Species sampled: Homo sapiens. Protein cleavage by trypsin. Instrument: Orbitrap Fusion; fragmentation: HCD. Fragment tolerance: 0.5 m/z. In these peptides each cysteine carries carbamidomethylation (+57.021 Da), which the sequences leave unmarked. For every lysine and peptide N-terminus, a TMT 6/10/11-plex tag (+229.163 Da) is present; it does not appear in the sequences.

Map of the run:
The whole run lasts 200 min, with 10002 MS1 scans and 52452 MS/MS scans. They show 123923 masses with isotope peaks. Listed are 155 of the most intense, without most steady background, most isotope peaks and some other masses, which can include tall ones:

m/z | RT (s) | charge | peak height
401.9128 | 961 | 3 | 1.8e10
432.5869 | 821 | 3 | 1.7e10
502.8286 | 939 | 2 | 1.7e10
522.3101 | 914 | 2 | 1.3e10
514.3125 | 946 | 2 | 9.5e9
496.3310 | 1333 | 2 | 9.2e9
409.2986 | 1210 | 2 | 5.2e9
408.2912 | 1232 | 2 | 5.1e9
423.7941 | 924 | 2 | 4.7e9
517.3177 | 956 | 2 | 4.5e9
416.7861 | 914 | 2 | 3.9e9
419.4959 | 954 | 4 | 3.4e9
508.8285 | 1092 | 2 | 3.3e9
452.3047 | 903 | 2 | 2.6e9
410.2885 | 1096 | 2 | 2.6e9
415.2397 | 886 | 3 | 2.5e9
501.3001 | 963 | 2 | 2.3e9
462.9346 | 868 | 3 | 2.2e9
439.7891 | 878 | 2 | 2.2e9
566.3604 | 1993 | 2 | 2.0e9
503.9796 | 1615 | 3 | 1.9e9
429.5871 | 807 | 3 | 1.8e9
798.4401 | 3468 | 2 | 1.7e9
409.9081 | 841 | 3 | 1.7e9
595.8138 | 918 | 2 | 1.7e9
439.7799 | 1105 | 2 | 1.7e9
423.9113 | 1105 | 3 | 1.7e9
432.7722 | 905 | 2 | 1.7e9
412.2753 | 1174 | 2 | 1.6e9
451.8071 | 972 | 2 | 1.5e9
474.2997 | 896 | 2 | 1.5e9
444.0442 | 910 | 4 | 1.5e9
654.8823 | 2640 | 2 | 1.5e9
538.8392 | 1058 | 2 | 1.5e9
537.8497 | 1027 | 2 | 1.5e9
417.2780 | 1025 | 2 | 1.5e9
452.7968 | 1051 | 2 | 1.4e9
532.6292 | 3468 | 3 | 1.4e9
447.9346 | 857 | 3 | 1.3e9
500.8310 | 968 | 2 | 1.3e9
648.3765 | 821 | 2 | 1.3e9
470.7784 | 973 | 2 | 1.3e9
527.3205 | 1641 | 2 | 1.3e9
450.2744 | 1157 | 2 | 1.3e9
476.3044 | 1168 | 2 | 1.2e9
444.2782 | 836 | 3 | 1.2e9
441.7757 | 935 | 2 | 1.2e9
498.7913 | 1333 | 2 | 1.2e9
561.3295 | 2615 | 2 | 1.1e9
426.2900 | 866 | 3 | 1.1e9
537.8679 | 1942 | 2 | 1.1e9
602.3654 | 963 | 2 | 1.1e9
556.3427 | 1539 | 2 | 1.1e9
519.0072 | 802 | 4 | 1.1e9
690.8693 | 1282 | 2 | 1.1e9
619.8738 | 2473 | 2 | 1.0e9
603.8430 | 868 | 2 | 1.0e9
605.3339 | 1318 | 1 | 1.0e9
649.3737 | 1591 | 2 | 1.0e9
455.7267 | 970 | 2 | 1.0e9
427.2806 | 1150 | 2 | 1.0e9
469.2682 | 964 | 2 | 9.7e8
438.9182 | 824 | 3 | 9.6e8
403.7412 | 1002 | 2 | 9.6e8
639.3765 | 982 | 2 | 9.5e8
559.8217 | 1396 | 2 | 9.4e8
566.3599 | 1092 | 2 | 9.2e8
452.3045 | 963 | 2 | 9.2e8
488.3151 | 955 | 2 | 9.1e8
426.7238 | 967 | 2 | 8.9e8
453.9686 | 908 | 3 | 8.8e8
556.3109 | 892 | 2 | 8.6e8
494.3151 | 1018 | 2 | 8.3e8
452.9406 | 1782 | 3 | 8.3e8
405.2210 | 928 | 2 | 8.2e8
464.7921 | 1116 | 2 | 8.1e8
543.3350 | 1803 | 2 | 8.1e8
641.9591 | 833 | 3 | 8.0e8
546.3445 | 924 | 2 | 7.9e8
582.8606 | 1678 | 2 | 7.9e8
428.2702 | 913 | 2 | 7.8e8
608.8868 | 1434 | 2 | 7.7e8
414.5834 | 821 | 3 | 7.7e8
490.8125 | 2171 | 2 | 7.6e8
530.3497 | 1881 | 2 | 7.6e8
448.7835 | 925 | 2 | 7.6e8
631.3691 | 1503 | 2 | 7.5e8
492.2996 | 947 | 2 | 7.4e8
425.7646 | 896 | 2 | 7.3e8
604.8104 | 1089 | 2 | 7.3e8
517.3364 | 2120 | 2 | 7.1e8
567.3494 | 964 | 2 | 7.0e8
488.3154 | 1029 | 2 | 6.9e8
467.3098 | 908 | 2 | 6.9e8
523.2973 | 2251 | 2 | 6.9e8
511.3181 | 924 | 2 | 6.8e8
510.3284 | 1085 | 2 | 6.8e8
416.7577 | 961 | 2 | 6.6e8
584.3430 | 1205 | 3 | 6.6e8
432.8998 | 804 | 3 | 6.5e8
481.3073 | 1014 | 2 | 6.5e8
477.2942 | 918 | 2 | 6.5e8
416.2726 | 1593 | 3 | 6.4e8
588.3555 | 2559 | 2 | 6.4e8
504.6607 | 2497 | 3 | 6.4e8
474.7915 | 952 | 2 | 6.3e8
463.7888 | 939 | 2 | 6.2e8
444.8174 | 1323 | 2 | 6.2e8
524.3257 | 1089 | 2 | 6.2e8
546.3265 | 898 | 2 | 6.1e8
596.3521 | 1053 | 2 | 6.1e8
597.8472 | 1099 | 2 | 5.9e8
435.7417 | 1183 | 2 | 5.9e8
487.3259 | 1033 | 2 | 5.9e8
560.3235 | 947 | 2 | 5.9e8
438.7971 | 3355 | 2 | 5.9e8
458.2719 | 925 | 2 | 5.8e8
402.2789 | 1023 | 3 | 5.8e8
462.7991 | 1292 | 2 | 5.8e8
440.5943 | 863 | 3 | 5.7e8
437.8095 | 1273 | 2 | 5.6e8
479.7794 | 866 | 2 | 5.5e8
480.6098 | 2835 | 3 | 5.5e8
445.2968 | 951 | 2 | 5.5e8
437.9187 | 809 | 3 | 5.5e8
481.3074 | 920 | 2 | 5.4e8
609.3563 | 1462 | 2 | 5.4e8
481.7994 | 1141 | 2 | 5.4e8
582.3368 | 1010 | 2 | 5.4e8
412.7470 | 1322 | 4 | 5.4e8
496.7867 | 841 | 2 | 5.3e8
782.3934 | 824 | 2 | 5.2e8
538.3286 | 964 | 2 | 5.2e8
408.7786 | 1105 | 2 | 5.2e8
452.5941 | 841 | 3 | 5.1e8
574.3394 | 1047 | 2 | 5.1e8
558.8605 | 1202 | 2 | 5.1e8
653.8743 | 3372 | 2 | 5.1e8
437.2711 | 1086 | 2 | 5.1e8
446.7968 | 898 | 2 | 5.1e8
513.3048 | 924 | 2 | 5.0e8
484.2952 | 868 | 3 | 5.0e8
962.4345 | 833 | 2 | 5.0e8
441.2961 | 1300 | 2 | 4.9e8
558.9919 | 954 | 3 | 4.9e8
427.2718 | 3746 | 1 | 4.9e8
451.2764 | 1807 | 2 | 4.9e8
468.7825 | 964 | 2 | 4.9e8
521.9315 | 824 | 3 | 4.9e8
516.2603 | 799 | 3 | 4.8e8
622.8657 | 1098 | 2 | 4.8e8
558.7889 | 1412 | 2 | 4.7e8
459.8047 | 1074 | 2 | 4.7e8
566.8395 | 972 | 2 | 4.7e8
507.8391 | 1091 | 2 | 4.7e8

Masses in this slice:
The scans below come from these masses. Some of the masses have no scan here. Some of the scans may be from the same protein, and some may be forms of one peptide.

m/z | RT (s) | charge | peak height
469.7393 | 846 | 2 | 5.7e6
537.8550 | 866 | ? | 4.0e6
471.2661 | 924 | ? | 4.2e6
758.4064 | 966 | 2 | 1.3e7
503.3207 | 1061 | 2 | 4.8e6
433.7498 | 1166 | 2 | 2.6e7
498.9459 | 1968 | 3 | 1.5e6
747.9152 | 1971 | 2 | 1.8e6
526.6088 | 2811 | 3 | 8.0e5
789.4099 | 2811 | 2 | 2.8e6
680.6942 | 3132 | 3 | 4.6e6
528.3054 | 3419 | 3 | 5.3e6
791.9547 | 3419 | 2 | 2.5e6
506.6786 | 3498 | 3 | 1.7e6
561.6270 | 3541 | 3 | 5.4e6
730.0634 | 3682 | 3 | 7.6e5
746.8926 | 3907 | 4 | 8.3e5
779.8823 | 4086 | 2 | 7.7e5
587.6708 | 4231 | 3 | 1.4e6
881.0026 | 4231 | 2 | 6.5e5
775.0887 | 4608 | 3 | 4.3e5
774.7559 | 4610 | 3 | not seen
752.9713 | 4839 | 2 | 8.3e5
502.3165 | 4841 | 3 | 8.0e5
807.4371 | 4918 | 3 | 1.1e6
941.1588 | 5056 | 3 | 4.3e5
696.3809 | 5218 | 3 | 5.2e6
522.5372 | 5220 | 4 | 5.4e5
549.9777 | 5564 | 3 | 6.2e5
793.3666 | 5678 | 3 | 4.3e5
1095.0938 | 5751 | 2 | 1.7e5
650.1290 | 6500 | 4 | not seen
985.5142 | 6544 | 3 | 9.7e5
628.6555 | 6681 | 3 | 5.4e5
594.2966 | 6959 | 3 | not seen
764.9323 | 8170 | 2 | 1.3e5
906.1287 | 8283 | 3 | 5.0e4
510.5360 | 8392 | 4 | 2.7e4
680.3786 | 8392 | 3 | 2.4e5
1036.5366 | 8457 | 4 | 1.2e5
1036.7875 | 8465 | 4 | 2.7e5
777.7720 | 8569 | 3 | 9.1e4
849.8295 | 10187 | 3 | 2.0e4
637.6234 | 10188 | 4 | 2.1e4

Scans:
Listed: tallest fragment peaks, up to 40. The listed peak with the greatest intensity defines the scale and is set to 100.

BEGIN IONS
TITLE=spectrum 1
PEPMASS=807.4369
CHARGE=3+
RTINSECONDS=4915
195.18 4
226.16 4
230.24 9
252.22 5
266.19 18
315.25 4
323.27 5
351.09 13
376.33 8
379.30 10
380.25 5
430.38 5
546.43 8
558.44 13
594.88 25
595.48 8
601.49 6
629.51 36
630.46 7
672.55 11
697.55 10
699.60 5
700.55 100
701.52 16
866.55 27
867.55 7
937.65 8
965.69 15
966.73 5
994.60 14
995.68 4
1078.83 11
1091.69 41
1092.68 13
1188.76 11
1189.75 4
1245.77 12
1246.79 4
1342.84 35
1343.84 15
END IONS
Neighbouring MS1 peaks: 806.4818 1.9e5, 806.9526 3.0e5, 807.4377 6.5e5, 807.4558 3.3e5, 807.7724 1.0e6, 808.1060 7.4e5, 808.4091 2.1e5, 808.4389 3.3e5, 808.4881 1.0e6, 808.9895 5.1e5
Peptide candidates: {"TVQAAPPALPGPPGAPVNMYSR": "99%"}
Source protein: Protein transport protein Sec16A (SEC16A, O15027)
Peaks accounted for:
m/z 866.55: y7
m/z 937.65: y8
m/z 994.60: y9
m/z 1091.69: y10
m/z 546.43: y10^2+
m/z 1188.76: y11
m/z 594.88: y11^2+
m/z 1245.77: y12
m/z 1342.84: y13
m/z 430.38: b2
m/z 558.44: b3
m/z 629.51: b4
m/z 700.55: b5
m/z 351.09: b5^2+
m/z 965.69: b8
m/z 1078.83: b9
m/z 601.49: a4
m/z 630.46: b4 M+1
m/z 701.52: b5 M+1
m/z 867.55: y7 M+1
m/z 966.73: b8 M+1
m/z 995.68: y9 M+1
m/z 1092.68: y10 M+1
m/z 1189.75: y11 M+1
m/z 1246.79: y12 M+1
m/z 1343.84: y13 M+1

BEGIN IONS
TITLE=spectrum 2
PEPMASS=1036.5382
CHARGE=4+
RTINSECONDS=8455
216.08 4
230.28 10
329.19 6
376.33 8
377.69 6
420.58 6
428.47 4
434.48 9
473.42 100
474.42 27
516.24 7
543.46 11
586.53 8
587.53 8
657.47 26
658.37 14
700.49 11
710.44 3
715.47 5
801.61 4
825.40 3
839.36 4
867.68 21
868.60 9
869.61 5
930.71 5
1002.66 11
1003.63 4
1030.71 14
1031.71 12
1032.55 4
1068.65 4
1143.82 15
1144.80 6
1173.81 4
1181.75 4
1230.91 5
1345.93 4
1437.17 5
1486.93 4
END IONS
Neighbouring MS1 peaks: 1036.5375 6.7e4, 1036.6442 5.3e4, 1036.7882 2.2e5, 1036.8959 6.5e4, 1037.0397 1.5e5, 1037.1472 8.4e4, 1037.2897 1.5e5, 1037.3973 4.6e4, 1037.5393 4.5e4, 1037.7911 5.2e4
Peptide candidates: {"VVDNPIYLSDM(ox)GAALTGAESHELQDVLEETNIPK": "90%"}
Source protein: Lon protease homolog, mitochondrial (LONP1, P36776)
Peaks accounted for:
m/z 376.33: y1
m/z 473.42: y2
m/z 586.53: y3
m/z 700.49: y4
m/z 801.61: y5
m/z 930.71: y6
m/z 428.47: b2
m/z 543.46: b3
m/z 657.47: b4
m/z 867.68: b6
m/z 434.48: b6^2+
m/z 1030.71: b7
m/z 1143.82: b8
m/z 1230.91: b9
m/z 1345.93: b10
m/z 1002.66: a7
m/z 474.42: y2 M+1
m/z 658.37: b4 M+1
m/z 868.60: b6 M+1
m/z 1031.71: b7 M+1
m/z 1144.80: b8 M+1

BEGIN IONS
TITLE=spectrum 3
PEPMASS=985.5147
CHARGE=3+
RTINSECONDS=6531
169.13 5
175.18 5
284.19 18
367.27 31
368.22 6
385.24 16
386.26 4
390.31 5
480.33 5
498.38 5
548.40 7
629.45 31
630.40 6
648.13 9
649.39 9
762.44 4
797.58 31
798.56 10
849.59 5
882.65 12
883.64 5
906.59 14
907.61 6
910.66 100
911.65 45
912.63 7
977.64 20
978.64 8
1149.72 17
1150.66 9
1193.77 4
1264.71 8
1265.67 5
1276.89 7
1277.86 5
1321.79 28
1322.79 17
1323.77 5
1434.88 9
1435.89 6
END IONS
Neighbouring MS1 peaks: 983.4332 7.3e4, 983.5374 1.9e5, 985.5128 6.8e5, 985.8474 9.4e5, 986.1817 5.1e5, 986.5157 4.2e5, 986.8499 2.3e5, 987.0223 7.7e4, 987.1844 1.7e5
Peptide candidates: {"VGQDPALPADTLLLGDGDAGSLTSASQR": "99%"}
Source protein: Chromosome transmission fidelity protein 18 homolog (CHTF18, Q8WVB6)
Peaks accounted for:
m/z 175.18: y1
m/z 390.31: y3
m/z 548.40: y5
m/z 649.39: y6
m/z 762.44: y7
m/z 849.59: y8
m/z 906.59: y9
m/z 977.64: y10
m/z 1149.72: y12
m/z 1264.71: y13
m/z 1321.79: y14
m/z 1434.88: y15
m/z 629.45: b4
m/z 797.58: b6
m/z 910.66: b7
m/z 1193.77: b10
m/z 648.13: b11^2+
m/z 882.65: a7
m/z 630.40: b4 M+1
m/z 798.56: b6 M+1
m/z 907.61: y9 M+1
m/z 911.65: b7 M+1
m/z 978.64: y10 M+1
m/z 1150.66: y12 M+1
m/z 1265.67: y13 M+1
m/z 1322.79: y14 M+1
m/z 1435.89: y15 M+1

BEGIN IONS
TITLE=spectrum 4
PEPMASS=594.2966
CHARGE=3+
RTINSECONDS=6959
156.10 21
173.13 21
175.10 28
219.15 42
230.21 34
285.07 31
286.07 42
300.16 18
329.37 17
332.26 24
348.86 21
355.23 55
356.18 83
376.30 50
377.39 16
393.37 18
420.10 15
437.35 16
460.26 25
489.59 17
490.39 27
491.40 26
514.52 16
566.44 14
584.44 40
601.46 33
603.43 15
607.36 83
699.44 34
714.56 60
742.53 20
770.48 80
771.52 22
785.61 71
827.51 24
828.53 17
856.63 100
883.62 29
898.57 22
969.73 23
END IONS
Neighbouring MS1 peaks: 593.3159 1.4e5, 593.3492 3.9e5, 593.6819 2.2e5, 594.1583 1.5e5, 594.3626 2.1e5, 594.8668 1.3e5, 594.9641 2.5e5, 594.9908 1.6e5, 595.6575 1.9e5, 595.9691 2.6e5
Peptide candidates: {"ETFYLAQDFFDR": "99%"}
Source protein: G1/S-specific cyclin-E1 (CCNE1, P24864) (or a close relative)
Peaks accounted for:
m/z 175.10: y1
m/z 437.35: y3
m/z 219.15: y3^2+
m/z 584.44: y4
m/z 699.44: y5
m/z 827.51: y6
m/z 898.57: y7
m/z 460.26: b2
m/z 607.36: b3
m/z 770.48: b4
m/z 883.62: b5
m/z 566.44: y4-H2O
m/z 742.53: a4
m/z 771.52: b4 M+1
m/z 828.53: y6 M+1

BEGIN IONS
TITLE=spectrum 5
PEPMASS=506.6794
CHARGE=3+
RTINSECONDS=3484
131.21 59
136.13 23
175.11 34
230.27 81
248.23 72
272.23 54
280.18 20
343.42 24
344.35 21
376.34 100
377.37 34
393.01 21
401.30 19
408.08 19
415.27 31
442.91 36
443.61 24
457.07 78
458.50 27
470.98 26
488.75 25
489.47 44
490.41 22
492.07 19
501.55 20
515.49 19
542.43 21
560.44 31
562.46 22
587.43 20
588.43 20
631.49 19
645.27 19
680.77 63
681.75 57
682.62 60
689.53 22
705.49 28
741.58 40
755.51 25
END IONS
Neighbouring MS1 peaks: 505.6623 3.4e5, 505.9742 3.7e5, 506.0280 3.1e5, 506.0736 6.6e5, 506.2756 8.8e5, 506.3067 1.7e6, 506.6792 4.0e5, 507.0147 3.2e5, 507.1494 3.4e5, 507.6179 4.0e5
Peptide candidates: {"IEKTVIK": "75%", "KLESLLK": "5%", "something unlisted": "20%"}
Peaks accounted for (top candidate):
m/z 376.34: y1
m/z 489.47: y2
m/z 689.53: y4
m/z 393.01: y6^3+
m/z 343.42: b1
m/z 415.27: b3^2+
m/z 457.07: b4-H2O^2+
m/z 588.43: y3 or y6^2+
m/z 377.37: y1 M+1

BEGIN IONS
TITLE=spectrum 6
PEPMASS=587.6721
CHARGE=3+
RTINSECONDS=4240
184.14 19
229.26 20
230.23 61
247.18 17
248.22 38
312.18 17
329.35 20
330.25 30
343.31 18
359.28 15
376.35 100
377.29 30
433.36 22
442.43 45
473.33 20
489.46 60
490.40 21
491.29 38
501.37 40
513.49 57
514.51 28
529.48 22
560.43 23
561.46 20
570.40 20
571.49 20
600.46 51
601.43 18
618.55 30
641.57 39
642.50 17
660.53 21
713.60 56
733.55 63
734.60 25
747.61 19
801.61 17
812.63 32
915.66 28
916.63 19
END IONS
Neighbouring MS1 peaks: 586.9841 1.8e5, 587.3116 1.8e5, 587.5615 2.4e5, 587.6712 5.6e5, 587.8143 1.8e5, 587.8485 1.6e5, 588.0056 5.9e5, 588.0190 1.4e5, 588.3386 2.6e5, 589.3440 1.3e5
Peptide candidates: {"VLAQCNIDELK": "99%"}
Source protein: Kinase D-interacting substrate of 220 kDa (KIDINS220, Q9ULH0)
Peaks accounted for:
m/z 376.35: y1
m/z 489.46: y2
m/z 618.55: y3
m/z 733.55: y4
m/z 660.53: y9^2+
m/z 329.35: b1
m/z 442.43: b2
m/z 513.49: b3
m/z 641.57: b4
m/z 801.61: b5
m/z 915.66: b6
m/z 377.29: y1 M+1
m/z 490.40: y2 M+1
m/z 642.50: b4 M+1
m/z 734.60: y4 M+1
m/z 916.63: b6 M+1

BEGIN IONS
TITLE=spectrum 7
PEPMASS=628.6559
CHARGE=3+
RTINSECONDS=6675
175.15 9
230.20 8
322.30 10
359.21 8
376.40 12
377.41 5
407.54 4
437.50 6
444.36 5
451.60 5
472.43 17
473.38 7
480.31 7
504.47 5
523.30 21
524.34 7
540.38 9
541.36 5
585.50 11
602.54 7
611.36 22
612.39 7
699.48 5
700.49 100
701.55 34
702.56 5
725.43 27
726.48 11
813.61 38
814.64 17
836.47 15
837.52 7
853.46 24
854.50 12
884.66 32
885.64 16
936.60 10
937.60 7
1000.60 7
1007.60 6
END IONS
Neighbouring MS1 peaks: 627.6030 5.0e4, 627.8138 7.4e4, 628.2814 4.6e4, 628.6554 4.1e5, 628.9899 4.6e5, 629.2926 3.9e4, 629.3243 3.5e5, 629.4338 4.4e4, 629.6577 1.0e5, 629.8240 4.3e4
Peptide candidates: {"ELLDLAM(ox)QNAW(diox)FR": "90%"}
Source protein: ATP-dependent RNA helicase DDX42 (DDX42, Q86XP3)
Peaks accounted for:
m/z 175.15: y1
m/z 322.30: y2
m/z 540.38: y3
m/z 611.36: y4
m/z 725.43: y5
m/z 853.46: y6
m/z 1000.60: y7
m/z 359.21: b1
m/z 472.43: b2
m/z 585.50: b3
m/z 700.49: b4
m/z 813.61: b5
m/z 884.66: b6
m/z 523.30: y3-NH3
m/z 836.47: y6-NH3
m/z 444.36: a2
m/z 473.38: b2 M+1
m/z 524.34: y3-NH3 M+1
m/z 612.39: y4 M+1
m/z 701.55: b4 M+1
m/z 726.48: y5 M+1
m/z 814.64: b5 M+1
m/z 837.52: y6-NH3 M+1
m/z 854.50: y6 M+1
m/z 885.64: b6 M+1

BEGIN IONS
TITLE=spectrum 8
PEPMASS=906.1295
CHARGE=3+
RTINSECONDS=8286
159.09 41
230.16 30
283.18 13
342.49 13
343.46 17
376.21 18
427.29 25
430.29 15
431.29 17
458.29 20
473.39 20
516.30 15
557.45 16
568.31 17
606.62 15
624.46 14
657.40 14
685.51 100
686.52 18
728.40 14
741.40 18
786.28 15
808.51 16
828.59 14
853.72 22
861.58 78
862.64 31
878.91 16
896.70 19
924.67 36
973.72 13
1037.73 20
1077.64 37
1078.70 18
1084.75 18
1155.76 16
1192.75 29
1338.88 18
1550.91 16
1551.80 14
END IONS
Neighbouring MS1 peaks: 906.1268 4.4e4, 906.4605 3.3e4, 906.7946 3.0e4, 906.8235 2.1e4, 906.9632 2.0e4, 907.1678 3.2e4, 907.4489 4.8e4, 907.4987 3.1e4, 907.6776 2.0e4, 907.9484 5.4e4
Peptide candidates: {"LDVQPAALEDGWDSEPFTLVER": "99%"}
Source protein: Cytosolic non-specific dipeptidase (CNDP2, Q96KP4)
Peaks accounted for:
m/z 516.30: y4
m/z 861.58: y7
m/z 431.29: y7^2+
m/z 1077.64: y9
m/z 1192.75: y10
m/z 1550.91: y13
m/z 458.29: b2
m/z 557.45: b3
m/z 685.51: b4
m/z 853.72: b6
m/z 924.67: b7
m/z 1037.73: b8
m/z 1338.88: b11
m/z 430.29: a2
m/z 343.46: b1 or b4^2+
m/z 896.70: a7 or y15^2+
m/z 159.09: immonium W
m/z 686.52: b4 M+1
m/z 862.64: y7 M+1
m/z 1078.70: y9 M+1
m/z 1551.80: y13 M+1

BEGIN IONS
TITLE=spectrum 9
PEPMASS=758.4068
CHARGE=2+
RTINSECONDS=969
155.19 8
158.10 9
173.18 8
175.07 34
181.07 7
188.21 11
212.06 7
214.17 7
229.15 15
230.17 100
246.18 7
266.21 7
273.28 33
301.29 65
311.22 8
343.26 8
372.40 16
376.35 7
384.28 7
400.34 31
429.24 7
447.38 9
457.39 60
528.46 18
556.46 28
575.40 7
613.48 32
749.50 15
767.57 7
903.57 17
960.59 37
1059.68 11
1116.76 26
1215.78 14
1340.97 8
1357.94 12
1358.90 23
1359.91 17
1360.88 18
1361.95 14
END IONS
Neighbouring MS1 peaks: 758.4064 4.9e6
Peptide candidates: {"AVGVGPGSSAGSNAR": "99%"}
Source protein: Tight junction protein ZO-3 (TJP3, O95049)
Peaks accounted for:
m/z 175.07: y1
m/z 246.18: y2
m/z 447.38: y4
m/z 575.40: y6
m/z 903.57: y10
m/z 960.59: y11
m/z 1059.68: y12
m/z 1116.76: y13
m/z 1215.78: y14
m/z 301.29: b1
m/z 400.34: b2
m/z 457.39: b3
m/z 556.46: b4
m/z 613.48: b5
m/z 767.57: b7
m/z 343.26: y3-NH3
m/z 273.28: a1
m/z 372.40: a2
m/z 528.46: a4

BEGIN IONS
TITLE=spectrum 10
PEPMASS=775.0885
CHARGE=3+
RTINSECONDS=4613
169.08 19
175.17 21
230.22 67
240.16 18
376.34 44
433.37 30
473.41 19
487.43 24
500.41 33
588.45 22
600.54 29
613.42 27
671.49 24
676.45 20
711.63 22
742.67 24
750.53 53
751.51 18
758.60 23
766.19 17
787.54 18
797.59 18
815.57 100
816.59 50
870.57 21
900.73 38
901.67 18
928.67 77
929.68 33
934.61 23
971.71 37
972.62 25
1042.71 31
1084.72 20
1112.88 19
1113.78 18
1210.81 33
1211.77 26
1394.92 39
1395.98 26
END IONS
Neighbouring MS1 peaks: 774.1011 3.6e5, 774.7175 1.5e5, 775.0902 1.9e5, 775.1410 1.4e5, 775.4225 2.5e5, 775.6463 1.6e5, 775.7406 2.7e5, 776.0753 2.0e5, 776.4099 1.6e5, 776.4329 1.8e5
Peptide candidates: {"QELASGLPSPAATQELPVER isolated at M+1": "99%"}
Source protein: Transforming acidic coiled-coil-containing protein 2 (TACC2, O95359)
Peaks accounted for:
m/z 175.17: y1
m/z 500.41: y4
m/z 613.42: y5
m/z 742.67: y6
m/z 870.57: y7
m/z 971.71: y8
m/z 1042.71: y9
m/z 1210.81: y11
m/z 1394.92: y13
m/z 487.43: b2
m/z 600.54: b3
m/z 671.49: b4
m/z 758.60: b5
m/z 815.57: b6
m/z 928.67: b7
m/z 1112.88: b9
m/z 676.45: b12^2+
m/z 797.59: b6-H2O
m/z 787.54: a6
m/z 900.73: a7
m/z 1084.72: a9
m/z 816.59: b6 M+1
m/z 929.68: b7 M+1
m/z 972.62: y8 M+1
m/z 1211.77: y11 M+1
m/z 1395.98: y13 M+1

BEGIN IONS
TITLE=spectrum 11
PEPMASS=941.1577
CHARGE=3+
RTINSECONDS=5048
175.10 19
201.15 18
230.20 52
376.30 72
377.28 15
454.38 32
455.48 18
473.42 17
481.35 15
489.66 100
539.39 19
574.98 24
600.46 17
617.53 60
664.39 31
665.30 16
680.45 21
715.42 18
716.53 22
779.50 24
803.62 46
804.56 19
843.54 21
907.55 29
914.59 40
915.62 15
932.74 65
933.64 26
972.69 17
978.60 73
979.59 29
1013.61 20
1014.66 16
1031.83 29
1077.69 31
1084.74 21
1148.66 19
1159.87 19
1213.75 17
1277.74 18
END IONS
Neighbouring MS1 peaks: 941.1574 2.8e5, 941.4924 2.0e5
Peptide candidates: {"M(ox)ESADQAVAELNGTQVESVQLK": "99%"}
Source protein: Negative elongation factor E (NELFE, P18615)
Peaks accounted for:
m/z 376.30: y1
m/z 489.66: y2
m/z 617.53: y3
m/z 803.62: y5
m/z 932.74: y6
m/z 1031.83: y7
m/z 1159.87: y8
m/z 664.39: b4
m/z 779.50: b5
m/z 907.55: b6
m/z 454.38: b6^2+
m/z 978.60: b7
m/z 1077.69: b8
m/z 539.39: b8^2+
m/z 1148.66: b9
m/z 574.98: b9^2+
m/z 1277.74: b10
m/z 600.46: y3-NH3
m/z 716.53: y4 or y11^2+
m/z 665.30: b4 M+1
m/z 804.56: y5 M+1
m/z 933.64: y6 M+1
m/z 979.59: b7 M+1

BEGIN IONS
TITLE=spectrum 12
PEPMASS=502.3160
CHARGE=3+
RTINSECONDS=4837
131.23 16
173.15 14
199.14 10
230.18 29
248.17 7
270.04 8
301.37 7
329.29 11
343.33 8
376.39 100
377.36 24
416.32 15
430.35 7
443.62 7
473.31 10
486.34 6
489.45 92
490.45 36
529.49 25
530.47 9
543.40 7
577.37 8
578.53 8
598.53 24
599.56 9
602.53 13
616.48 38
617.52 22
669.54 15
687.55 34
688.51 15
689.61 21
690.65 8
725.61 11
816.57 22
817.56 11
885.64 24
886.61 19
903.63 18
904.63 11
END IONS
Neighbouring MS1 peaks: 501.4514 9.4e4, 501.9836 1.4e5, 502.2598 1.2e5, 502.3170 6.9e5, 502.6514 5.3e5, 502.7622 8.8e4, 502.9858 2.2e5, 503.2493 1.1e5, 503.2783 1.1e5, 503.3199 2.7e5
Peptide candidates: {"VSLSAESLLK": "99%"}
Source protein: ETS-related transcription factor Elf-2 (ELF2, Q15723)
Peaks accounted for:
m/z 376.39: y1
m/z 489.45: y2
m/z 602.53: y3
m/z 689.61: y4
m/z 329.29: b1
m/z 416.32: b2
m/z 529.49: b3
m/z 616.48: b4
m/z 687.55: b5
m/z 816.57: b6
m/z 903.63: b7
m/z 598.53: b4-H2O
m/z 669.54: b5-H2O
m/z 301.37: a1
m/z 377.36: y1 M+1
m/z 490.45: y2 M+1
m/z 530.47: b3 M+1
m/z 599.56: b4-H2O M+1
m/z 688.51: b5 M+1
m/z 690.65: y4 M+1
m/z 817.56: b6 M+1
m/z 904.63: b7 M+1

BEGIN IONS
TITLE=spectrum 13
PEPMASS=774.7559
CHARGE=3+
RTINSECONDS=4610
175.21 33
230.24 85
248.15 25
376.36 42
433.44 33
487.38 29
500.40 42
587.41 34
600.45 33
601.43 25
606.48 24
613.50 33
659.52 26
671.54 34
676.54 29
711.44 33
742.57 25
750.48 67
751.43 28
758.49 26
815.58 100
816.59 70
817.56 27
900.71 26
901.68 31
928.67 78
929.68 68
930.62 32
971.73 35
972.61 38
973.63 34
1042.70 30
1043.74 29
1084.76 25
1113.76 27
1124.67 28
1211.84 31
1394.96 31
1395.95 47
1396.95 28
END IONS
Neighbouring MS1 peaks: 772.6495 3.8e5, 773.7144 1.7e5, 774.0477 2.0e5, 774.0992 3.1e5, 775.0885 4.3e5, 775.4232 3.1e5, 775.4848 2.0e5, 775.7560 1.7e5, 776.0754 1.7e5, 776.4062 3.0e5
Peptide candidates: {"QELASGLPSPAATQELPVER": "99%"}
Source protein: Transforming acidic coiled-coil-containing protein 2 (TACC2, O95359)
Peaks accounted for:
m/z 175.21: y1
m/z 500.40: y4
m/z 613.50: y5
m/z 742.57: y6
m/z 971.73: y8
m/z 1042.70: y9
m/z 1113.76: y10
m/z 1394.96: y13
m/z 487.38: b2
m/z 600.45: b3
m/z 671.54: b4
m/z 758.49: b5
m/z 815.58: b6
m/z 928.67: b7
m/z 676.54: b12^2+
m/z 900.71: a7
m/z 1084.76: a9

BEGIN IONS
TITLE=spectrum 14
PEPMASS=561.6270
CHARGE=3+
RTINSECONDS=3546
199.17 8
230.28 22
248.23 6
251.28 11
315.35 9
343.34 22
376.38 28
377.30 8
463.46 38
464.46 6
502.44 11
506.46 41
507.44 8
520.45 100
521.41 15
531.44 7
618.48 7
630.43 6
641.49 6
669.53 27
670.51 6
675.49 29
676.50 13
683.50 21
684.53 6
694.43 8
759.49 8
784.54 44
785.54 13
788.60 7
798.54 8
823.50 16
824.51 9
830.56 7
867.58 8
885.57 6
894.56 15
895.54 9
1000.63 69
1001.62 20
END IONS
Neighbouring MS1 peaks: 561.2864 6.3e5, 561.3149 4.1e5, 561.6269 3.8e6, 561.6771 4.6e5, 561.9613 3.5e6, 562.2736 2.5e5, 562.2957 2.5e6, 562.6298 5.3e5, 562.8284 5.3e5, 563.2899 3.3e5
Peptide candidates: {"LYYDTDYGSK": "99%"}
Source protein: Something about silencing protein 10 (UTP3, Q9NQZ2)
Peaks accounted for:
m/z 376.38: y1
m/z 463.46: y2
m/z 520.45: y3
m/z 683.50: y4
m/z 798.54: y5
m/z 343.34: b1
m/z 506.46: b2
m/z 669.53: b3
m/z 784.54: b4
m/z 885.57: b5
m/z 1000.63: b6
m/z 502.44: y3-H2O
m/z 867.58: b5-H2O
m/z 315.35: a1
m/z 641.49: a3
m/z 377.30: y1 M+1
m/z 464.46: y2 M+1
m/z 507.44: b2 M+1
m/z 521.41: y3 M+1
m/z 670.51: b3 M+1
m/z 684.53: y4 M+1
m/z 785.54: b4 M+1
m/z 1001.62: b6 M+1

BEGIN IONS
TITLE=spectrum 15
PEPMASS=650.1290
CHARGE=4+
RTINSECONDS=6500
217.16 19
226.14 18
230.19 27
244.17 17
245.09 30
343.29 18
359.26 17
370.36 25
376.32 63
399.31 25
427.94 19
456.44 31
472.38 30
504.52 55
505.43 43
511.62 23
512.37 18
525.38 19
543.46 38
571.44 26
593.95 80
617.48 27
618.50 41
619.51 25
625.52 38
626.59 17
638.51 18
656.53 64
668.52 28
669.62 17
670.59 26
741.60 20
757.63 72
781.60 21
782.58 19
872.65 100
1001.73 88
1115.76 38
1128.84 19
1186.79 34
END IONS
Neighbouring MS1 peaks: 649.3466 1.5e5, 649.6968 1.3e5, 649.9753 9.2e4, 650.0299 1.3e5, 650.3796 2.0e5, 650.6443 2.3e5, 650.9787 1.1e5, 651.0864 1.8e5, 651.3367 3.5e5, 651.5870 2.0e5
Peptide candidates: {"APLNVTNTAGTSLPSVDLLQK": "90%"}
Source protein: mRNA-decapping enzyme 1A (DCP1A, Q9NPI6)
Peaks accounted for:
m/z 376.32: y1
m/z 504.52: y2
m/z 617.48: y3
m/z 1128.84: y8
m/z 511.62: b3
m/z 625.52: b4
m/z 359.26: y1-NH3
m/z 370.36: a2
m/z 626.59: b4 M+1

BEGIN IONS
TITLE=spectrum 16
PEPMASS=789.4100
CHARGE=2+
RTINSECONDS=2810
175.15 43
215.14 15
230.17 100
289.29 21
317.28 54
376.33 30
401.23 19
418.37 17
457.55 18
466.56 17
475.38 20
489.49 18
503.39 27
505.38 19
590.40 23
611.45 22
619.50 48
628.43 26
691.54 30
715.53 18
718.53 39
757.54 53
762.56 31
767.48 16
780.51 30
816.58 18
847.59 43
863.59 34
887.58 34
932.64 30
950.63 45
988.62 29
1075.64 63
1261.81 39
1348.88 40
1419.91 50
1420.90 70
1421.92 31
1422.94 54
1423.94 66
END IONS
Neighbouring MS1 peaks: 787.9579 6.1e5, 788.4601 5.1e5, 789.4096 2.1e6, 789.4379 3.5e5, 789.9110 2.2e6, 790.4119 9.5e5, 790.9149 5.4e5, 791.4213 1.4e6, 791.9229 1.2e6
Peptide candidates: {"SWSTATSPLGGER": "99%"}
Source protein: LIM and calponin homology domains-containing protein 1 (LIMCH1, Q9UPQ0)
Peaks accounted for:
m/z 175.15: y1
m/z 418.37: y4
m/z 628.43: y6
m/z 715.53: y7
m/z 816.58: y8
m/z 887.58: y9
m/z 988.62: y10
m/z 1075.64: y11
m/z 1261.81: y12
m/z 317.28: b1
m/z 503.39: b2
m/z 590.40: b3
m/z 691.54: b4
m/z 762.56: b5
m/z 863.59: b6
m/z 950.63: b7
m/z 401.23: y4-NH3
m/z 611.45: y6-NH3
m/z 932.64: b7-H2O
m/z 289.29: a1
m/z 475.38: a2
m/z 780.51: parent-H2O^2+

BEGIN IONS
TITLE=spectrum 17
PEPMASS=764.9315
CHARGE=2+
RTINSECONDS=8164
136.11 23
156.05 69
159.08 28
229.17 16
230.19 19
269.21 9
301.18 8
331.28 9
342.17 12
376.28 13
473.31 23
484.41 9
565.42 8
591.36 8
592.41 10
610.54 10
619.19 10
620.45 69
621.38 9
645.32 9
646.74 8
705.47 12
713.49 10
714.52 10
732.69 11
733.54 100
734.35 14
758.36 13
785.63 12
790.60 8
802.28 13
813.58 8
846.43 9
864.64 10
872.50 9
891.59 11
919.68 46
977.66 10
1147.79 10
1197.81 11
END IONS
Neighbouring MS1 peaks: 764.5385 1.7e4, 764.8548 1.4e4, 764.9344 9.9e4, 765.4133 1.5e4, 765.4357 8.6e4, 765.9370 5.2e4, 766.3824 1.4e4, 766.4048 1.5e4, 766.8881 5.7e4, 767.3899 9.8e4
Peptide candidates: {"TAAFIWPMLIH": "99%"}
Source protein: ATP-dependent RNA helicase DDX42 (DDX42, Q86XP3)
Peaks accounted for:
m/z 156.05: y1
m/z 269.21: y2
m/z 610.54: y5
m/z 331.28: b1
m/z 473.31: b3
m/z 620.45: b4
m/z 733.54: b5
m/z 919.68: b6
m/z 1147.79: b8
m/z 592.41: a4
m/z 891.59: a6 or y7-H2O
m/z 159.08: immonium W
m/z 621.38: b4 M+1
m/z 734.35: b5 M+1

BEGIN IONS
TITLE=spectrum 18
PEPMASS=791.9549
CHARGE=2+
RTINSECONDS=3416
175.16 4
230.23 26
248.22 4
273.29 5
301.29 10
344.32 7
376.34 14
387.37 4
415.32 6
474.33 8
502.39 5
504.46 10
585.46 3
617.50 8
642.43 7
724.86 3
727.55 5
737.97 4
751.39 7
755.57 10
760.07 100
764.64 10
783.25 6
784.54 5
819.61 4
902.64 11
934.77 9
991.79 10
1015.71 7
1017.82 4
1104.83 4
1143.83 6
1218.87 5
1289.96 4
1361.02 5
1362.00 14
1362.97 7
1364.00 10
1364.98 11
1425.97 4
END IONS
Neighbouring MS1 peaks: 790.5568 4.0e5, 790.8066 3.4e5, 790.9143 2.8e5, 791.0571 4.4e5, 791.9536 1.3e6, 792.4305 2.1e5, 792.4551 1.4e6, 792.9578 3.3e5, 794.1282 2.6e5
Peptide candidates: {"ANSM(ox)GLFLQK": "99%"}
Source protein: Squalene synthase (FDFT1, P37268)
Peaks accounted for:
m/z 376.34: y1
m/z 504.46: y2
m/z 617.50: y3
m/z 764.64: y4
m/z 934.77: y6
m/z 301.29: b1
m/z 415.32: b2
m/z 502.39: b3
m/z 819.61: b6
m/z 273.29: a1
m/z 387.37: a2
m/z 474.33: a3
m/z 783.25: parent-H2O^2+

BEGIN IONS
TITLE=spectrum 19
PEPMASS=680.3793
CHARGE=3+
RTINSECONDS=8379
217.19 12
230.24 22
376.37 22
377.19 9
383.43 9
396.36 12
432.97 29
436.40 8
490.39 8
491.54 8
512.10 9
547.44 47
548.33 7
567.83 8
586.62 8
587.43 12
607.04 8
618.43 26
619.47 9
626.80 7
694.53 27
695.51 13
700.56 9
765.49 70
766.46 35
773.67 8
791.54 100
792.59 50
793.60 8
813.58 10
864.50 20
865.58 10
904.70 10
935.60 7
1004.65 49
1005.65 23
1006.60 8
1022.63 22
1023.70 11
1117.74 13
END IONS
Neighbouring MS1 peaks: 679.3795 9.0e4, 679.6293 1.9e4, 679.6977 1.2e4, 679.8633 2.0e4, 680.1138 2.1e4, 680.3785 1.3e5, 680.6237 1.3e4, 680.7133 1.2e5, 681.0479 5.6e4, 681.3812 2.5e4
Peptide candidates: {"DASDFVASLLPFGNK": "99%"}
Source protein: Rho GTPase-activating protein 6 (ARHGAP6, O43182)
Peaks accounted for:
m/z 376.37: y1
m/z 490.39: y2
m/z 547.44: y3
m/z 694.53: y4
m/z 791.54: y5
m/z 396.36: y5^2+
m/z 904.70: y6
m/z 618.43: b4
m/z 765.49: b5
m/z 383.43: b5^2+
m/z 864.50: b6
m/z 432.97: b6^2+
m/z 935.60: b7
m/z 1022.63: b8
m/z 512.10: b8^2+
m/z 548.33: y3 M+1
m/z 619.47: b4 M+1
m/z 695.51: y4 M+1
m/z 766.46: b5 M+1
m/z 792.59: y5 M+1
m/z 865.58: b6 M+1
m/z 1023.70: b8 M+1

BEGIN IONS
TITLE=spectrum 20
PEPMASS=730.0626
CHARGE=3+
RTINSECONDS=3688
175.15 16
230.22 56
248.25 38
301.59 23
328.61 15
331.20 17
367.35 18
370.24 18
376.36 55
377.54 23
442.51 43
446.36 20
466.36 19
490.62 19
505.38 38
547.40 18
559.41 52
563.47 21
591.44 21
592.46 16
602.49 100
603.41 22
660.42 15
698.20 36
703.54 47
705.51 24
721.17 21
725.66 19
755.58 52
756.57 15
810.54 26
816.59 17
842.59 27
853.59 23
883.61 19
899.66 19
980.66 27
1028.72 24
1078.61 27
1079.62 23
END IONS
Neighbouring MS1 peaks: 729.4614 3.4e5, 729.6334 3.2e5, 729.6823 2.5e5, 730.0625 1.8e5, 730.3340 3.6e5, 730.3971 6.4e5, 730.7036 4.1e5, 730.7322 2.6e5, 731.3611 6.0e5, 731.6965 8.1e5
Peptide candidates: {"ESLPVSGEESQLTPEK": "99%"}
Source protein: A-kinase anchor protein 11 (AKAP11, Q9UKA4)
Peaks accounted for:
m/z 376.36: y1
m/z 505.38: y2
m/z 602.49: y3
m/z 703.54: y4
m/z 816.59: y5
m/z 446.36: b2
m/z 559.41: b3
m/z 755.58: b5
m/z 842.59: b6
m/z 899.66: b7
m/z 1028.72: b8
m/z 603.41: y3 M+1
m/z 756.57: b5 M+1

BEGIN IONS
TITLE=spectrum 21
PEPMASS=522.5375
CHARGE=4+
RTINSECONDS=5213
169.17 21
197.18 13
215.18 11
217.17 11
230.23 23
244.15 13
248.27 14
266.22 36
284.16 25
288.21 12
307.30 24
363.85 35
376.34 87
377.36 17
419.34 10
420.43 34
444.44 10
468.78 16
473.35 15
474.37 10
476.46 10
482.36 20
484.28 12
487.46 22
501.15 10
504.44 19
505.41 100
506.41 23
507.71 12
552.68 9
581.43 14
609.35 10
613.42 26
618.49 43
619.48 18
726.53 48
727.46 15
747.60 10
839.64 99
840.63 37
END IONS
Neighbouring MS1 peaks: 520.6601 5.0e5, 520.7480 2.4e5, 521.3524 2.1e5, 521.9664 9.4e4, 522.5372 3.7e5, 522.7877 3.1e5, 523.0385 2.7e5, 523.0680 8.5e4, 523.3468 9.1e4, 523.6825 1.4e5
Peptide candidates: {"DHMLIPVSMSELEK": "99%"}
Source protein: N(G),N(G)-dimethylarginine dimethylaminohydrolase 1 (DDAH1, O94760)
Peaks accounted for:
m/z 376.34: y1
m/z 505.41: y2
m/z 618.49: y3
m/z 747.60: y4
m/z 482.36: b2
m/z 613.42: b3
m/z 307.30: b3^2+
m/z 726.53: b4
m/z 363.85: b4^2+
m/z 839.64: b5
m/z 420.43: b5^2+
m/z 468.78: b6^2+
m/z 377.36: y1 M+1
m/z 506.41: y2 M+1
m/z 619.48: y3 M+1
m/z 727.46: b4 M+1
m/z 840.63: b5 M+1

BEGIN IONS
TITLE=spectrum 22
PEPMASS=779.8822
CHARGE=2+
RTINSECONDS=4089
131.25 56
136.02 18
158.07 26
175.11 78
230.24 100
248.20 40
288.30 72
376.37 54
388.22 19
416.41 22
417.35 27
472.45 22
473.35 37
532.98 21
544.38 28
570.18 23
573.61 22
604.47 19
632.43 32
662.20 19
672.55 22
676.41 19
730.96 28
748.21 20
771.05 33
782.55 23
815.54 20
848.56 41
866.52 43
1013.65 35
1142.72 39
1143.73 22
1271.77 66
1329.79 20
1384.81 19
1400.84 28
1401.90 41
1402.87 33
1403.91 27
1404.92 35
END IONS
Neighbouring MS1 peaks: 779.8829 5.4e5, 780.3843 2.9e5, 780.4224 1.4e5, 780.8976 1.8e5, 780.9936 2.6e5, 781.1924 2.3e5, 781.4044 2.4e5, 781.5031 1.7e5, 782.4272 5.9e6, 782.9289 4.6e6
Peptide candidates: {"GESEFSFEELR": "99%"}
Source protein: Mitotic checkpoint serine/threonine-protein kinase BUB1 (BUB1, O43683)
Peaks accounted for:
m/z 175.11: y1
m/z 288.30: y2
m/z 417.35: y3
m/z 416.41: b2
m/z 632.43: b4
m/z 866.52: b6
m/z 1013.65: b7
m/z 1142.72: b8
m/z 1271.77: b9
m/z 1384.81: b10
m/z 676.41: y5-NH3
m/z 848.56: b6-H2O
m/z 388.22: a2
m/z 604.47: a4
m/z 771.05: parent-H2O^2+

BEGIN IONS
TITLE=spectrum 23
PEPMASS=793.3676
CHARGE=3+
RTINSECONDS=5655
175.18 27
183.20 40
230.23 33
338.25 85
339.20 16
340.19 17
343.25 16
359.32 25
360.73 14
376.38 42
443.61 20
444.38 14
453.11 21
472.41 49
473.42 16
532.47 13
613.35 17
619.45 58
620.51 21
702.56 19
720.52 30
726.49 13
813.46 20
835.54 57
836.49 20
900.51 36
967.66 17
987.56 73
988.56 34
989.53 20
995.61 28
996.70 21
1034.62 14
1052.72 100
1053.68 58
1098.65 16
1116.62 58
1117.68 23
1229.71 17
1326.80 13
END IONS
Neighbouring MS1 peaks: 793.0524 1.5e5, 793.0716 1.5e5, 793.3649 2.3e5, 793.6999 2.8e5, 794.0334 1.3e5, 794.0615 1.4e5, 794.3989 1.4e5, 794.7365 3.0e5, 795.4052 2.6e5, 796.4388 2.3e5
Peptide candidates: {"ELFTDCGPLESSSLCDYR": "99%"}
Source protein: H(+)/Cl(-) exchange transporter 3 (CLCN3, P51790)
Peaks accounted for:
m/z 175.18: y1
m/z 338.25: y2
m/z 613.35: y4
m/z 726.49: y5
m/z 813.46: y6
m/z 900.51: y7
m/z 987.56: y8
m/z 1116.62: y9
m/z 1229.71: y10
m/z 1326.80: y11
m/z 359.32: b1
m/z 472.41: b2
m/z 619.45: b3
m/z 720.52: b4
m/z 835.54: b5
m/z 995.61: b6
m/z 1052.72: b7
m/z 702.56: b4-H2O
m/z 1034.62: b7-H2O
m/z 967.66: a6
m/z 473.42: b2 M+1
m/z 620.51: b3 M+1
m/z 836.49: b5 M+1
m/z 988.56: y8 M+1
m/z 996.70: b6 M+1
m/z 1053.68: b7 M+1
m/z 1117.68: y9 M+1

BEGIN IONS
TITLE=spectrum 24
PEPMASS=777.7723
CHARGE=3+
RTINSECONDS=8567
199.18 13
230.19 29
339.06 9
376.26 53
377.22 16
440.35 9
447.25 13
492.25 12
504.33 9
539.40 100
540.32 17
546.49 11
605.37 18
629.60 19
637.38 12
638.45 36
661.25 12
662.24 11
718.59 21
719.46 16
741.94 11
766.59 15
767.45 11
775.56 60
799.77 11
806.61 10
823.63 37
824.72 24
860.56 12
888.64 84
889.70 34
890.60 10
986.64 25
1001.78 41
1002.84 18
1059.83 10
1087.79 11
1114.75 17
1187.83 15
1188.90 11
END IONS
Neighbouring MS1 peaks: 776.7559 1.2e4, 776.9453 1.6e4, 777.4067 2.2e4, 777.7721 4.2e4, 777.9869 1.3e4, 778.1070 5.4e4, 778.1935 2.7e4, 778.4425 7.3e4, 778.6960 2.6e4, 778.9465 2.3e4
Peptide candidates: {"FDIIGIIGEGTYGQVYK": "99%"}
Source protein: Cyclin-dependent kinase 12 (CDK12, Q9NYV4) (or a close relative)
Peaks accounted for:
m/z 376.26: y1
m/z 539.40: y2
m/z 638.45: y3
m/z 766.59: y4
m/z 823.63: y5
m/z 986.64: y6
m/z 1087.79: y7
m/z 637.38: y9^2+
m/z 492.25: b2
m/z 605.37: b3
m/z 718.59: b4
m/z 775.56: b5
m/z 888.64: b6
m/z 1001.78: b7
m/z 1187.83: b9
m/z 806.61: y5-NH3
m/z 377.22: y1 M+1
m/z 540.32: y2 M+1
m/z 824.72: y5 M+1
m/z 889.70: b6 M+1
m/z 1002.84: b7 M+1
m/z 1188.90: b9 M+1

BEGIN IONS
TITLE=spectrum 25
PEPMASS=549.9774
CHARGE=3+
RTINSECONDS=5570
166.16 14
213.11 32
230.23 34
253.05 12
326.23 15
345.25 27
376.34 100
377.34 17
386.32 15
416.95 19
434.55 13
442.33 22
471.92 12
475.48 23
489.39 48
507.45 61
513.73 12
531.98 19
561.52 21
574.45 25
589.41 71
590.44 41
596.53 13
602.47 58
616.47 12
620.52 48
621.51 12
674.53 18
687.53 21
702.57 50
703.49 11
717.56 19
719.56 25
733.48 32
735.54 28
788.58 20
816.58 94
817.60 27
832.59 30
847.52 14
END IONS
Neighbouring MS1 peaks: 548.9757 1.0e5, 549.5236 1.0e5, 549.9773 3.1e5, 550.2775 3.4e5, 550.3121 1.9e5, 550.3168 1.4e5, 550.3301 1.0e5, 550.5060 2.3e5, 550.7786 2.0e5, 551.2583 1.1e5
Peptide candidates: {"DPFLNPDLMK": "99%"}
Source protein: Guanine nucleotide-binding protein G(I)/G(S)/G(O) subunit gamma-13 (GNG13, Q9P2W3)
Peaks accounted for:
m/z 376.34: y1
m/z 507.45: y2
m/z 620.52: y3
m/z 735.54: y4
m/z 832.59: y5
m/z 416.95: y5^2+
m/z 345.25: b1
m/z 442.33: b2
m/z 589.41: b3
m/z 702.57: b4
m/z 816.58: b5
m/z 489.39: y2-H2O
m/z 602.47: y3-H2O
m/z 717.56: y4-H2O
m/z 561.52: a3
m/z 674.53: a4
m/z 377.34: y1 M+1
m/z 621.51: y3 M+1
m/z 703.49: b4 M+1
m/z 817.60: b5 M+1

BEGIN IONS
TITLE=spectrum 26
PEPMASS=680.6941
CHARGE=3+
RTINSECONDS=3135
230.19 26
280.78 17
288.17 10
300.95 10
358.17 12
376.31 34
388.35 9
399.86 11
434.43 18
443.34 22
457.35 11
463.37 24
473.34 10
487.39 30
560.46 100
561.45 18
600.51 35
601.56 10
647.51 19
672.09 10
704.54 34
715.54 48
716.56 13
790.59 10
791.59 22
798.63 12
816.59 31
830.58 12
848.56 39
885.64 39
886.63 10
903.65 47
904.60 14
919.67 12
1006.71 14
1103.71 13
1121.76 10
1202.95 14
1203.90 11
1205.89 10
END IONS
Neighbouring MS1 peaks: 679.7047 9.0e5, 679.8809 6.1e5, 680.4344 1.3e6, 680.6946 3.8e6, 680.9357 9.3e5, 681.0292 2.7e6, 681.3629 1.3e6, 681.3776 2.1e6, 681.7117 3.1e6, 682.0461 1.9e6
Peptide candidates: {"ASVLDTSMSAGSGSPSK": "99%"}
Source protein: LIM and calponin homology domains-containing protein 1 (LIMCH1, Q9UPQ0)
Peaks accounted for:
m/z 376.31: y1
m/z 463.37: y2
m/z 560.46: y3
m/z 280.78: y3^2+
m/z 647.51: y4
m/z 704.54: y5
m/z 791.59: y6
m/z 848.56: y7
m/z 919.67: y8
m/z 1006.71: y9
m/z 388.35: b2
m/z 487.39: b3
m/z 600.51: b4
m/z 300.95: b4^2+
m/z 715.54: b5
m/z 816.59: b6
m/z 903.65: b7
m/z 1121.76: b9
m/z 830.58: y7-H2O
m/z 798.63: b6-H2O
m/z 885.64: b7-H2O
m/z 1103.71: b9-H2O
m/z 601.56: b4 M+1
m/z 716.56: b5 M+1
m/z 886.63: b7-H2O M+1
m/z 904.60: b7 M+1

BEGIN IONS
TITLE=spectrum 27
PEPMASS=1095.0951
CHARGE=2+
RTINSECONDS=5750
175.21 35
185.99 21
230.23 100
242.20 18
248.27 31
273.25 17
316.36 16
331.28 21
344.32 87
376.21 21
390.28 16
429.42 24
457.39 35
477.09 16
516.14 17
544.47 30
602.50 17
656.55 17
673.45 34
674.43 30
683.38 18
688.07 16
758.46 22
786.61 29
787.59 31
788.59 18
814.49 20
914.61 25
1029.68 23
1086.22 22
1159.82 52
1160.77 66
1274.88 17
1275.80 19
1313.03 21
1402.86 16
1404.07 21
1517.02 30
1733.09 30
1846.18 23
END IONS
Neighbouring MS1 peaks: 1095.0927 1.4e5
Peptide candidates: {"NLSELQDTSLQQLVSQR isolated at M+1": "99%"}
Source protein: Deoxynucleotidyltransferase terminal-interacting protein 2 (DNTTIP2, Q5QJE6)
Peaks accounted for:
m/z 175.21: y1
m/z 390.28: y3
m/z 602.50: y5
m/z 1159.82: y10
m/z 1274.88: y11
m/z 1402.86: y12
m/z 344.32: b1
m/z 457.39: b2
m/z 544.47: b3
m/z 673.45: b4
m/z 786.61: b5
m/z 914.61: b6
m/z 1029.68: b7
m/z 656.55: b4-NH3
m/z 316.36: a1
m/z 429.42: a2
m/z 758.46: y13^2+ or a5

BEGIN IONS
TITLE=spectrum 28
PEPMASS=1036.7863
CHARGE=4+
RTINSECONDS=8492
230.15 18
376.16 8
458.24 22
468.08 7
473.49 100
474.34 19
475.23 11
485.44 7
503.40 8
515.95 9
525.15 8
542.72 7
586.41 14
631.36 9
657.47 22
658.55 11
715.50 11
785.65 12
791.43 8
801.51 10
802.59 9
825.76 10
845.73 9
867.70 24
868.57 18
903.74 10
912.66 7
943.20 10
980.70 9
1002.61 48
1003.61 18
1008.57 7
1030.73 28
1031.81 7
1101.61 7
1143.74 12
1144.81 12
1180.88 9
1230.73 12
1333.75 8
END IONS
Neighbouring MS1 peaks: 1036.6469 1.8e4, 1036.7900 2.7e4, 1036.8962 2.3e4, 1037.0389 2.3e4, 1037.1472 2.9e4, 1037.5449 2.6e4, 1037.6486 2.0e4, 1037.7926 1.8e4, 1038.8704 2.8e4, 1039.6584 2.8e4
Peptide candidates: {"VVDNPIYLSDM(ox)GAALTGAESHELQDVLEETNIPK isolated at M+1": "90%"}
Source protein: Lon protease homolog, mitochondrial (LONP1, P36776)
Peaks accounted for:
m/z 376.16: y1
m/z 473.49: y2
m/z 586.41: y3
m/z 801.51: y5
m/z 657.47: b4
m/z 867.70: b6
m/z 1030.73: b7
m/z 515.95: b7^2+
m/z 1143.74: b8
m/z 1230.73: b9
m/z 912.66: y6-H2O
m/z 1008.57: b18-H2O^2+
m/z 1002.61: a7
m/z 474.34: y2 M+1
m/z 658.55: b4 M+1
m/z 1031.81: b7 M+1

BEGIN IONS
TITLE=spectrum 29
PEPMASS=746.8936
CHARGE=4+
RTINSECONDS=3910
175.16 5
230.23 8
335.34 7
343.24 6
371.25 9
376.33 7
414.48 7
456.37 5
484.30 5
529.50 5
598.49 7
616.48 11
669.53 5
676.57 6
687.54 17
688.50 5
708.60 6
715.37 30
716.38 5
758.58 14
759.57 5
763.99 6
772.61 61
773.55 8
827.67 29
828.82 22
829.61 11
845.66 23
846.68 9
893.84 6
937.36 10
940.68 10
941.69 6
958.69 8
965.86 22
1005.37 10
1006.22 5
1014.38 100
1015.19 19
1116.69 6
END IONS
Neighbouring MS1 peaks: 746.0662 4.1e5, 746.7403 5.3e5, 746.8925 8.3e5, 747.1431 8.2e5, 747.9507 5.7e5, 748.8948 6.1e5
Peptide candidates: {"VLSSAASLPGSELPSSRPEGSQGGELSR": "90%"}
Source protein: Protein transport protein Sec16A (SEC16A, O15027)
Peaks accounted for:
m/z 175.16: y1
m/z 1116.69: y11
m/z 772.61: y15^2+
m/z 893.84: y17^2+
m/z 937.36: y18^2+
m/z 965.86: y19^2+
m/z 1014.38: y20^2+
m/z 676.57: y20^3+
m/z 529.50: b3
m/z 616.48: b4
m/z 687.54: b5
m/z 758.58: b6
m/z 845.66: b7
m/z 958.69: b8
m/z 598.49: b4-H2O
m/z 669.53: b5-H2O
m/z 827.67: b7-H2O
m/z 940.68: b8-H2O
m/z 414.48: a2
m/z 688.50: b5 M+1
m/z 759.57: b6 M+1
m/z 846.68: b7 M+1
m/z 941.69: b8-H2O M+1

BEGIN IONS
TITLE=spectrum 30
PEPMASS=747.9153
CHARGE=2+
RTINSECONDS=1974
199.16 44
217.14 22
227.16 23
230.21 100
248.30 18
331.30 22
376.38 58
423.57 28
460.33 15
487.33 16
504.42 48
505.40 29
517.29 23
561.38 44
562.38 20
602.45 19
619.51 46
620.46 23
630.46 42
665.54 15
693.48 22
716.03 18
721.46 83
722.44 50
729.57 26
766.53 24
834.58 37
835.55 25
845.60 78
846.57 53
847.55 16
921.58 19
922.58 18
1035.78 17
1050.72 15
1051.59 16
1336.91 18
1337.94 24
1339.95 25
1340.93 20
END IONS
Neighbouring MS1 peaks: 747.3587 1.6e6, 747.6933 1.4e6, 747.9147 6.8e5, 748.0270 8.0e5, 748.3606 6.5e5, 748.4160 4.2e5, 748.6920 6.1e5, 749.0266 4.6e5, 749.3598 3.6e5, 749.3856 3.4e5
Peptide candidates: {"TEGLVTCEK": "99%"}
Source protein: ETS-related transcription factor Elf-2 (ELF2, Q15723)
Peaks accounted for:
m/z 376.38: y1
m/z 505.40: y2
m/z 665.54: y3
m/z 766.53: y4
m/z 1035.78: y7
m/z 331.30: b1
m/z 460.33: b2
m/z 517.29: b3
m/z 630.46: b4
m/z 729.57: b5
m/z 487.33: y2-H2O
m/z 602.45: a4

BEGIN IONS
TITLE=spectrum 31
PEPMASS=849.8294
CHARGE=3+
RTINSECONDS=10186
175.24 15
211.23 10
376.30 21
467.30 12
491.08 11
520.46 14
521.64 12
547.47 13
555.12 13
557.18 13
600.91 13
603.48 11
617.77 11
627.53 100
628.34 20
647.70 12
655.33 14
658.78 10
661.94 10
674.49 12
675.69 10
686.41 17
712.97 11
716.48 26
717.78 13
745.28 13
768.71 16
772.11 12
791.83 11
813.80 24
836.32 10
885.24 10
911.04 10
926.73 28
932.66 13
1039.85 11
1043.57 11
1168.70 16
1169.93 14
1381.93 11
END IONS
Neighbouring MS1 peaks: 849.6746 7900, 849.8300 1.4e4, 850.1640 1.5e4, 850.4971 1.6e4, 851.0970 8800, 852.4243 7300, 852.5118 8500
Peptide candidates: {"DELEPLLELVEQGIIPPGK": "90%"}
Source protein: Something about silencing protein 10 (UTP3, Q9NQZ2)
Peaks accounted for:
m/z 376.30: y1
m/z 627.53: y4
m/z 716.48: b4
m/z 926.73: b6
m/z 1039.85: b7
m/z 1168.70: b8
m/z 628.34: y4 M+1

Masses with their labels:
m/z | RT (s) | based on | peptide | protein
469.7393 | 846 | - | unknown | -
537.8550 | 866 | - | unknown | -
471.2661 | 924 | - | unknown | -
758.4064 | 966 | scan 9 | AVGVGPGSSAGSNAR | TJP3
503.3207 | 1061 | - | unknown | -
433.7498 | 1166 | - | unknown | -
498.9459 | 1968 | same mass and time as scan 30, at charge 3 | TEGLVTCEK | ELF2
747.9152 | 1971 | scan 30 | TEGLVTCEK | ELF2
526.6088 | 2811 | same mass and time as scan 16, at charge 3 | SWSTATSPLGGER | LIMCH1
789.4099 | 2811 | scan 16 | SWSTATSPLGGER | LIMCH1
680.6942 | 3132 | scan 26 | ASVLDTSMSAGSGSPSK | LIMCH1
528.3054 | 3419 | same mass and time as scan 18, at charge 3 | ANSM(ox)GLFLQK | FDFT1
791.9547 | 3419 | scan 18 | ANSM(ox)GLFLQK | FDFT1
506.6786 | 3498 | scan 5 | IEKTVIK (uncertain) | -
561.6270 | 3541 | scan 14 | LYYDTDYGSK | UTP3
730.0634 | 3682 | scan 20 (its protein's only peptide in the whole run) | ESLPVSGEESQLTPEK | AKAP11 (rests on one peptide)
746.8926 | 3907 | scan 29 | VLSSAASLPGSELPSSRPEGSQGGELSR | SEC16A
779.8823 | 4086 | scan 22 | GESEFSFEELR | BUB1
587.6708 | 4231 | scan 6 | VLAQCNIDELK | KIDINS220
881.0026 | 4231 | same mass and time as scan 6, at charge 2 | VLAQCNIDELK | KIDINS220
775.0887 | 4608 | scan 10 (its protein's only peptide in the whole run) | QELASGLPSPAATQELPVER isolated at M+1 | TACC2 (rests on one peptide)
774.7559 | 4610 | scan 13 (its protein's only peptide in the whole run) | QELASGLPSPAATQELPVER | TACC2 (rests on one peptide)
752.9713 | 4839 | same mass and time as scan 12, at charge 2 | VSLSAESLLK | ELF2
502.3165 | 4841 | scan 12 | VSLSAESLLK | ELF2
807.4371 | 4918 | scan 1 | TVQAAPPALPGPPGAPVNMYSR | SEC16A
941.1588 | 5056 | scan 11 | M(ox)ESADQAVAELNGTQVESVQLK | NELFE
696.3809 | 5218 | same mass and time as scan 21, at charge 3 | DHMLIPVSMSELEK | DDAH1
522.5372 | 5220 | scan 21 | DHMLIPVSMSELEK | DDAH1
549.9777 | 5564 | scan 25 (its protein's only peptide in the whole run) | DPFLNPDLMK | GNG13 (rests on one peptide)
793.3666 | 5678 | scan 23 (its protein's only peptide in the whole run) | ELFTDCGPLESSSLCDYR | CLCN3 (rests on one peptide)
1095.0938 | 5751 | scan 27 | NLSELQDTSLQQLVSQR isolated at M+1 | DNTTIP2
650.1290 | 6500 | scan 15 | APLNVTNTAGTSLPSVDLLQK | DCP1A
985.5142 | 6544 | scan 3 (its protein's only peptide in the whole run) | VGQDPALPADTLLLGDGDAGSLTSASQR | CHTF18 (rests on one peptide)
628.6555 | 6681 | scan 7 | ELLDLAM(ox)QNAW(diox)FR | DDX42
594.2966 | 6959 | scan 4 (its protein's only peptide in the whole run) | ETFYLAQDFFDR | CCNE1 (or a close relative) (rests on one peptide)
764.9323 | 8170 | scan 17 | TAAFIWPMLIH | DDX42
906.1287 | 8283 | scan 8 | LDVQPAALEDGWDSEPFTLVER | CNDP2
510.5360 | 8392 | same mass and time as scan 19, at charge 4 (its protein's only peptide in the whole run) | DASDFVASLLPFGNK | ARHGAP6 (rests on one peptide)
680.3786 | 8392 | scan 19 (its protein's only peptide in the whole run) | DASDFVASLLPFGNK | ARHGAP6 (rests on one peptide)
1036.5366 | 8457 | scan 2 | VVDNPIYLSDM(ox)GAALTGAESHELQDVLEETNIPK | LONP1
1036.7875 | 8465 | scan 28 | VVDNPIYLSDM(ox)GAALTGAESHELQDVLEETNIPK isolated at M+1 | LONP1
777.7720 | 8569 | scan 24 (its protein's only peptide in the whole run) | FDIIGIIGEGTYGQVYK | CDK12 (or a close relative) (rests on one peptide)
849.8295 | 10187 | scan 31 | DELEPLLELVEQGIIPPGK | UTP3
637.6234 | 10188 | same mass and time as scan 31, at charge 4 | DELEPLLELVEQGIIPPGK | UTP3

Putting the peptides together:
- Scans 1 and 29: 2 peptides of Protein transport protein Sec16A (SEC16A, O15027). These scans cover residues 2163-2184 and 2265-2292 of its 2357 residues.
- Scans 7 and 17: 2 peptides of ATP-dependent RNA helicase DDX42 (DDX42, Q86XP3). These scans cover residues 304-314 and 627-639 of its 938 residues.
- Scans 12 and 30: 2 peptides of ETS-related transcription factor Elf-2 (ELF2, Q15723). These scans cover residues 323-332 and 585-593 of its 593 residues.
- Scans 14 and 31: 2 peptides of Something about silencing protein 10 (UTP3, Q9NQZ2). These scans cover residues 135-144 and 242-260 of its 479 residues.
- Scans 16 and 26: 2 peptides of LIM and calponin homology domains-containing protein 1 (LIMCH1, Q9UPQ0). These scans cover residues 297-309 and 510-526 of its 1083 residues.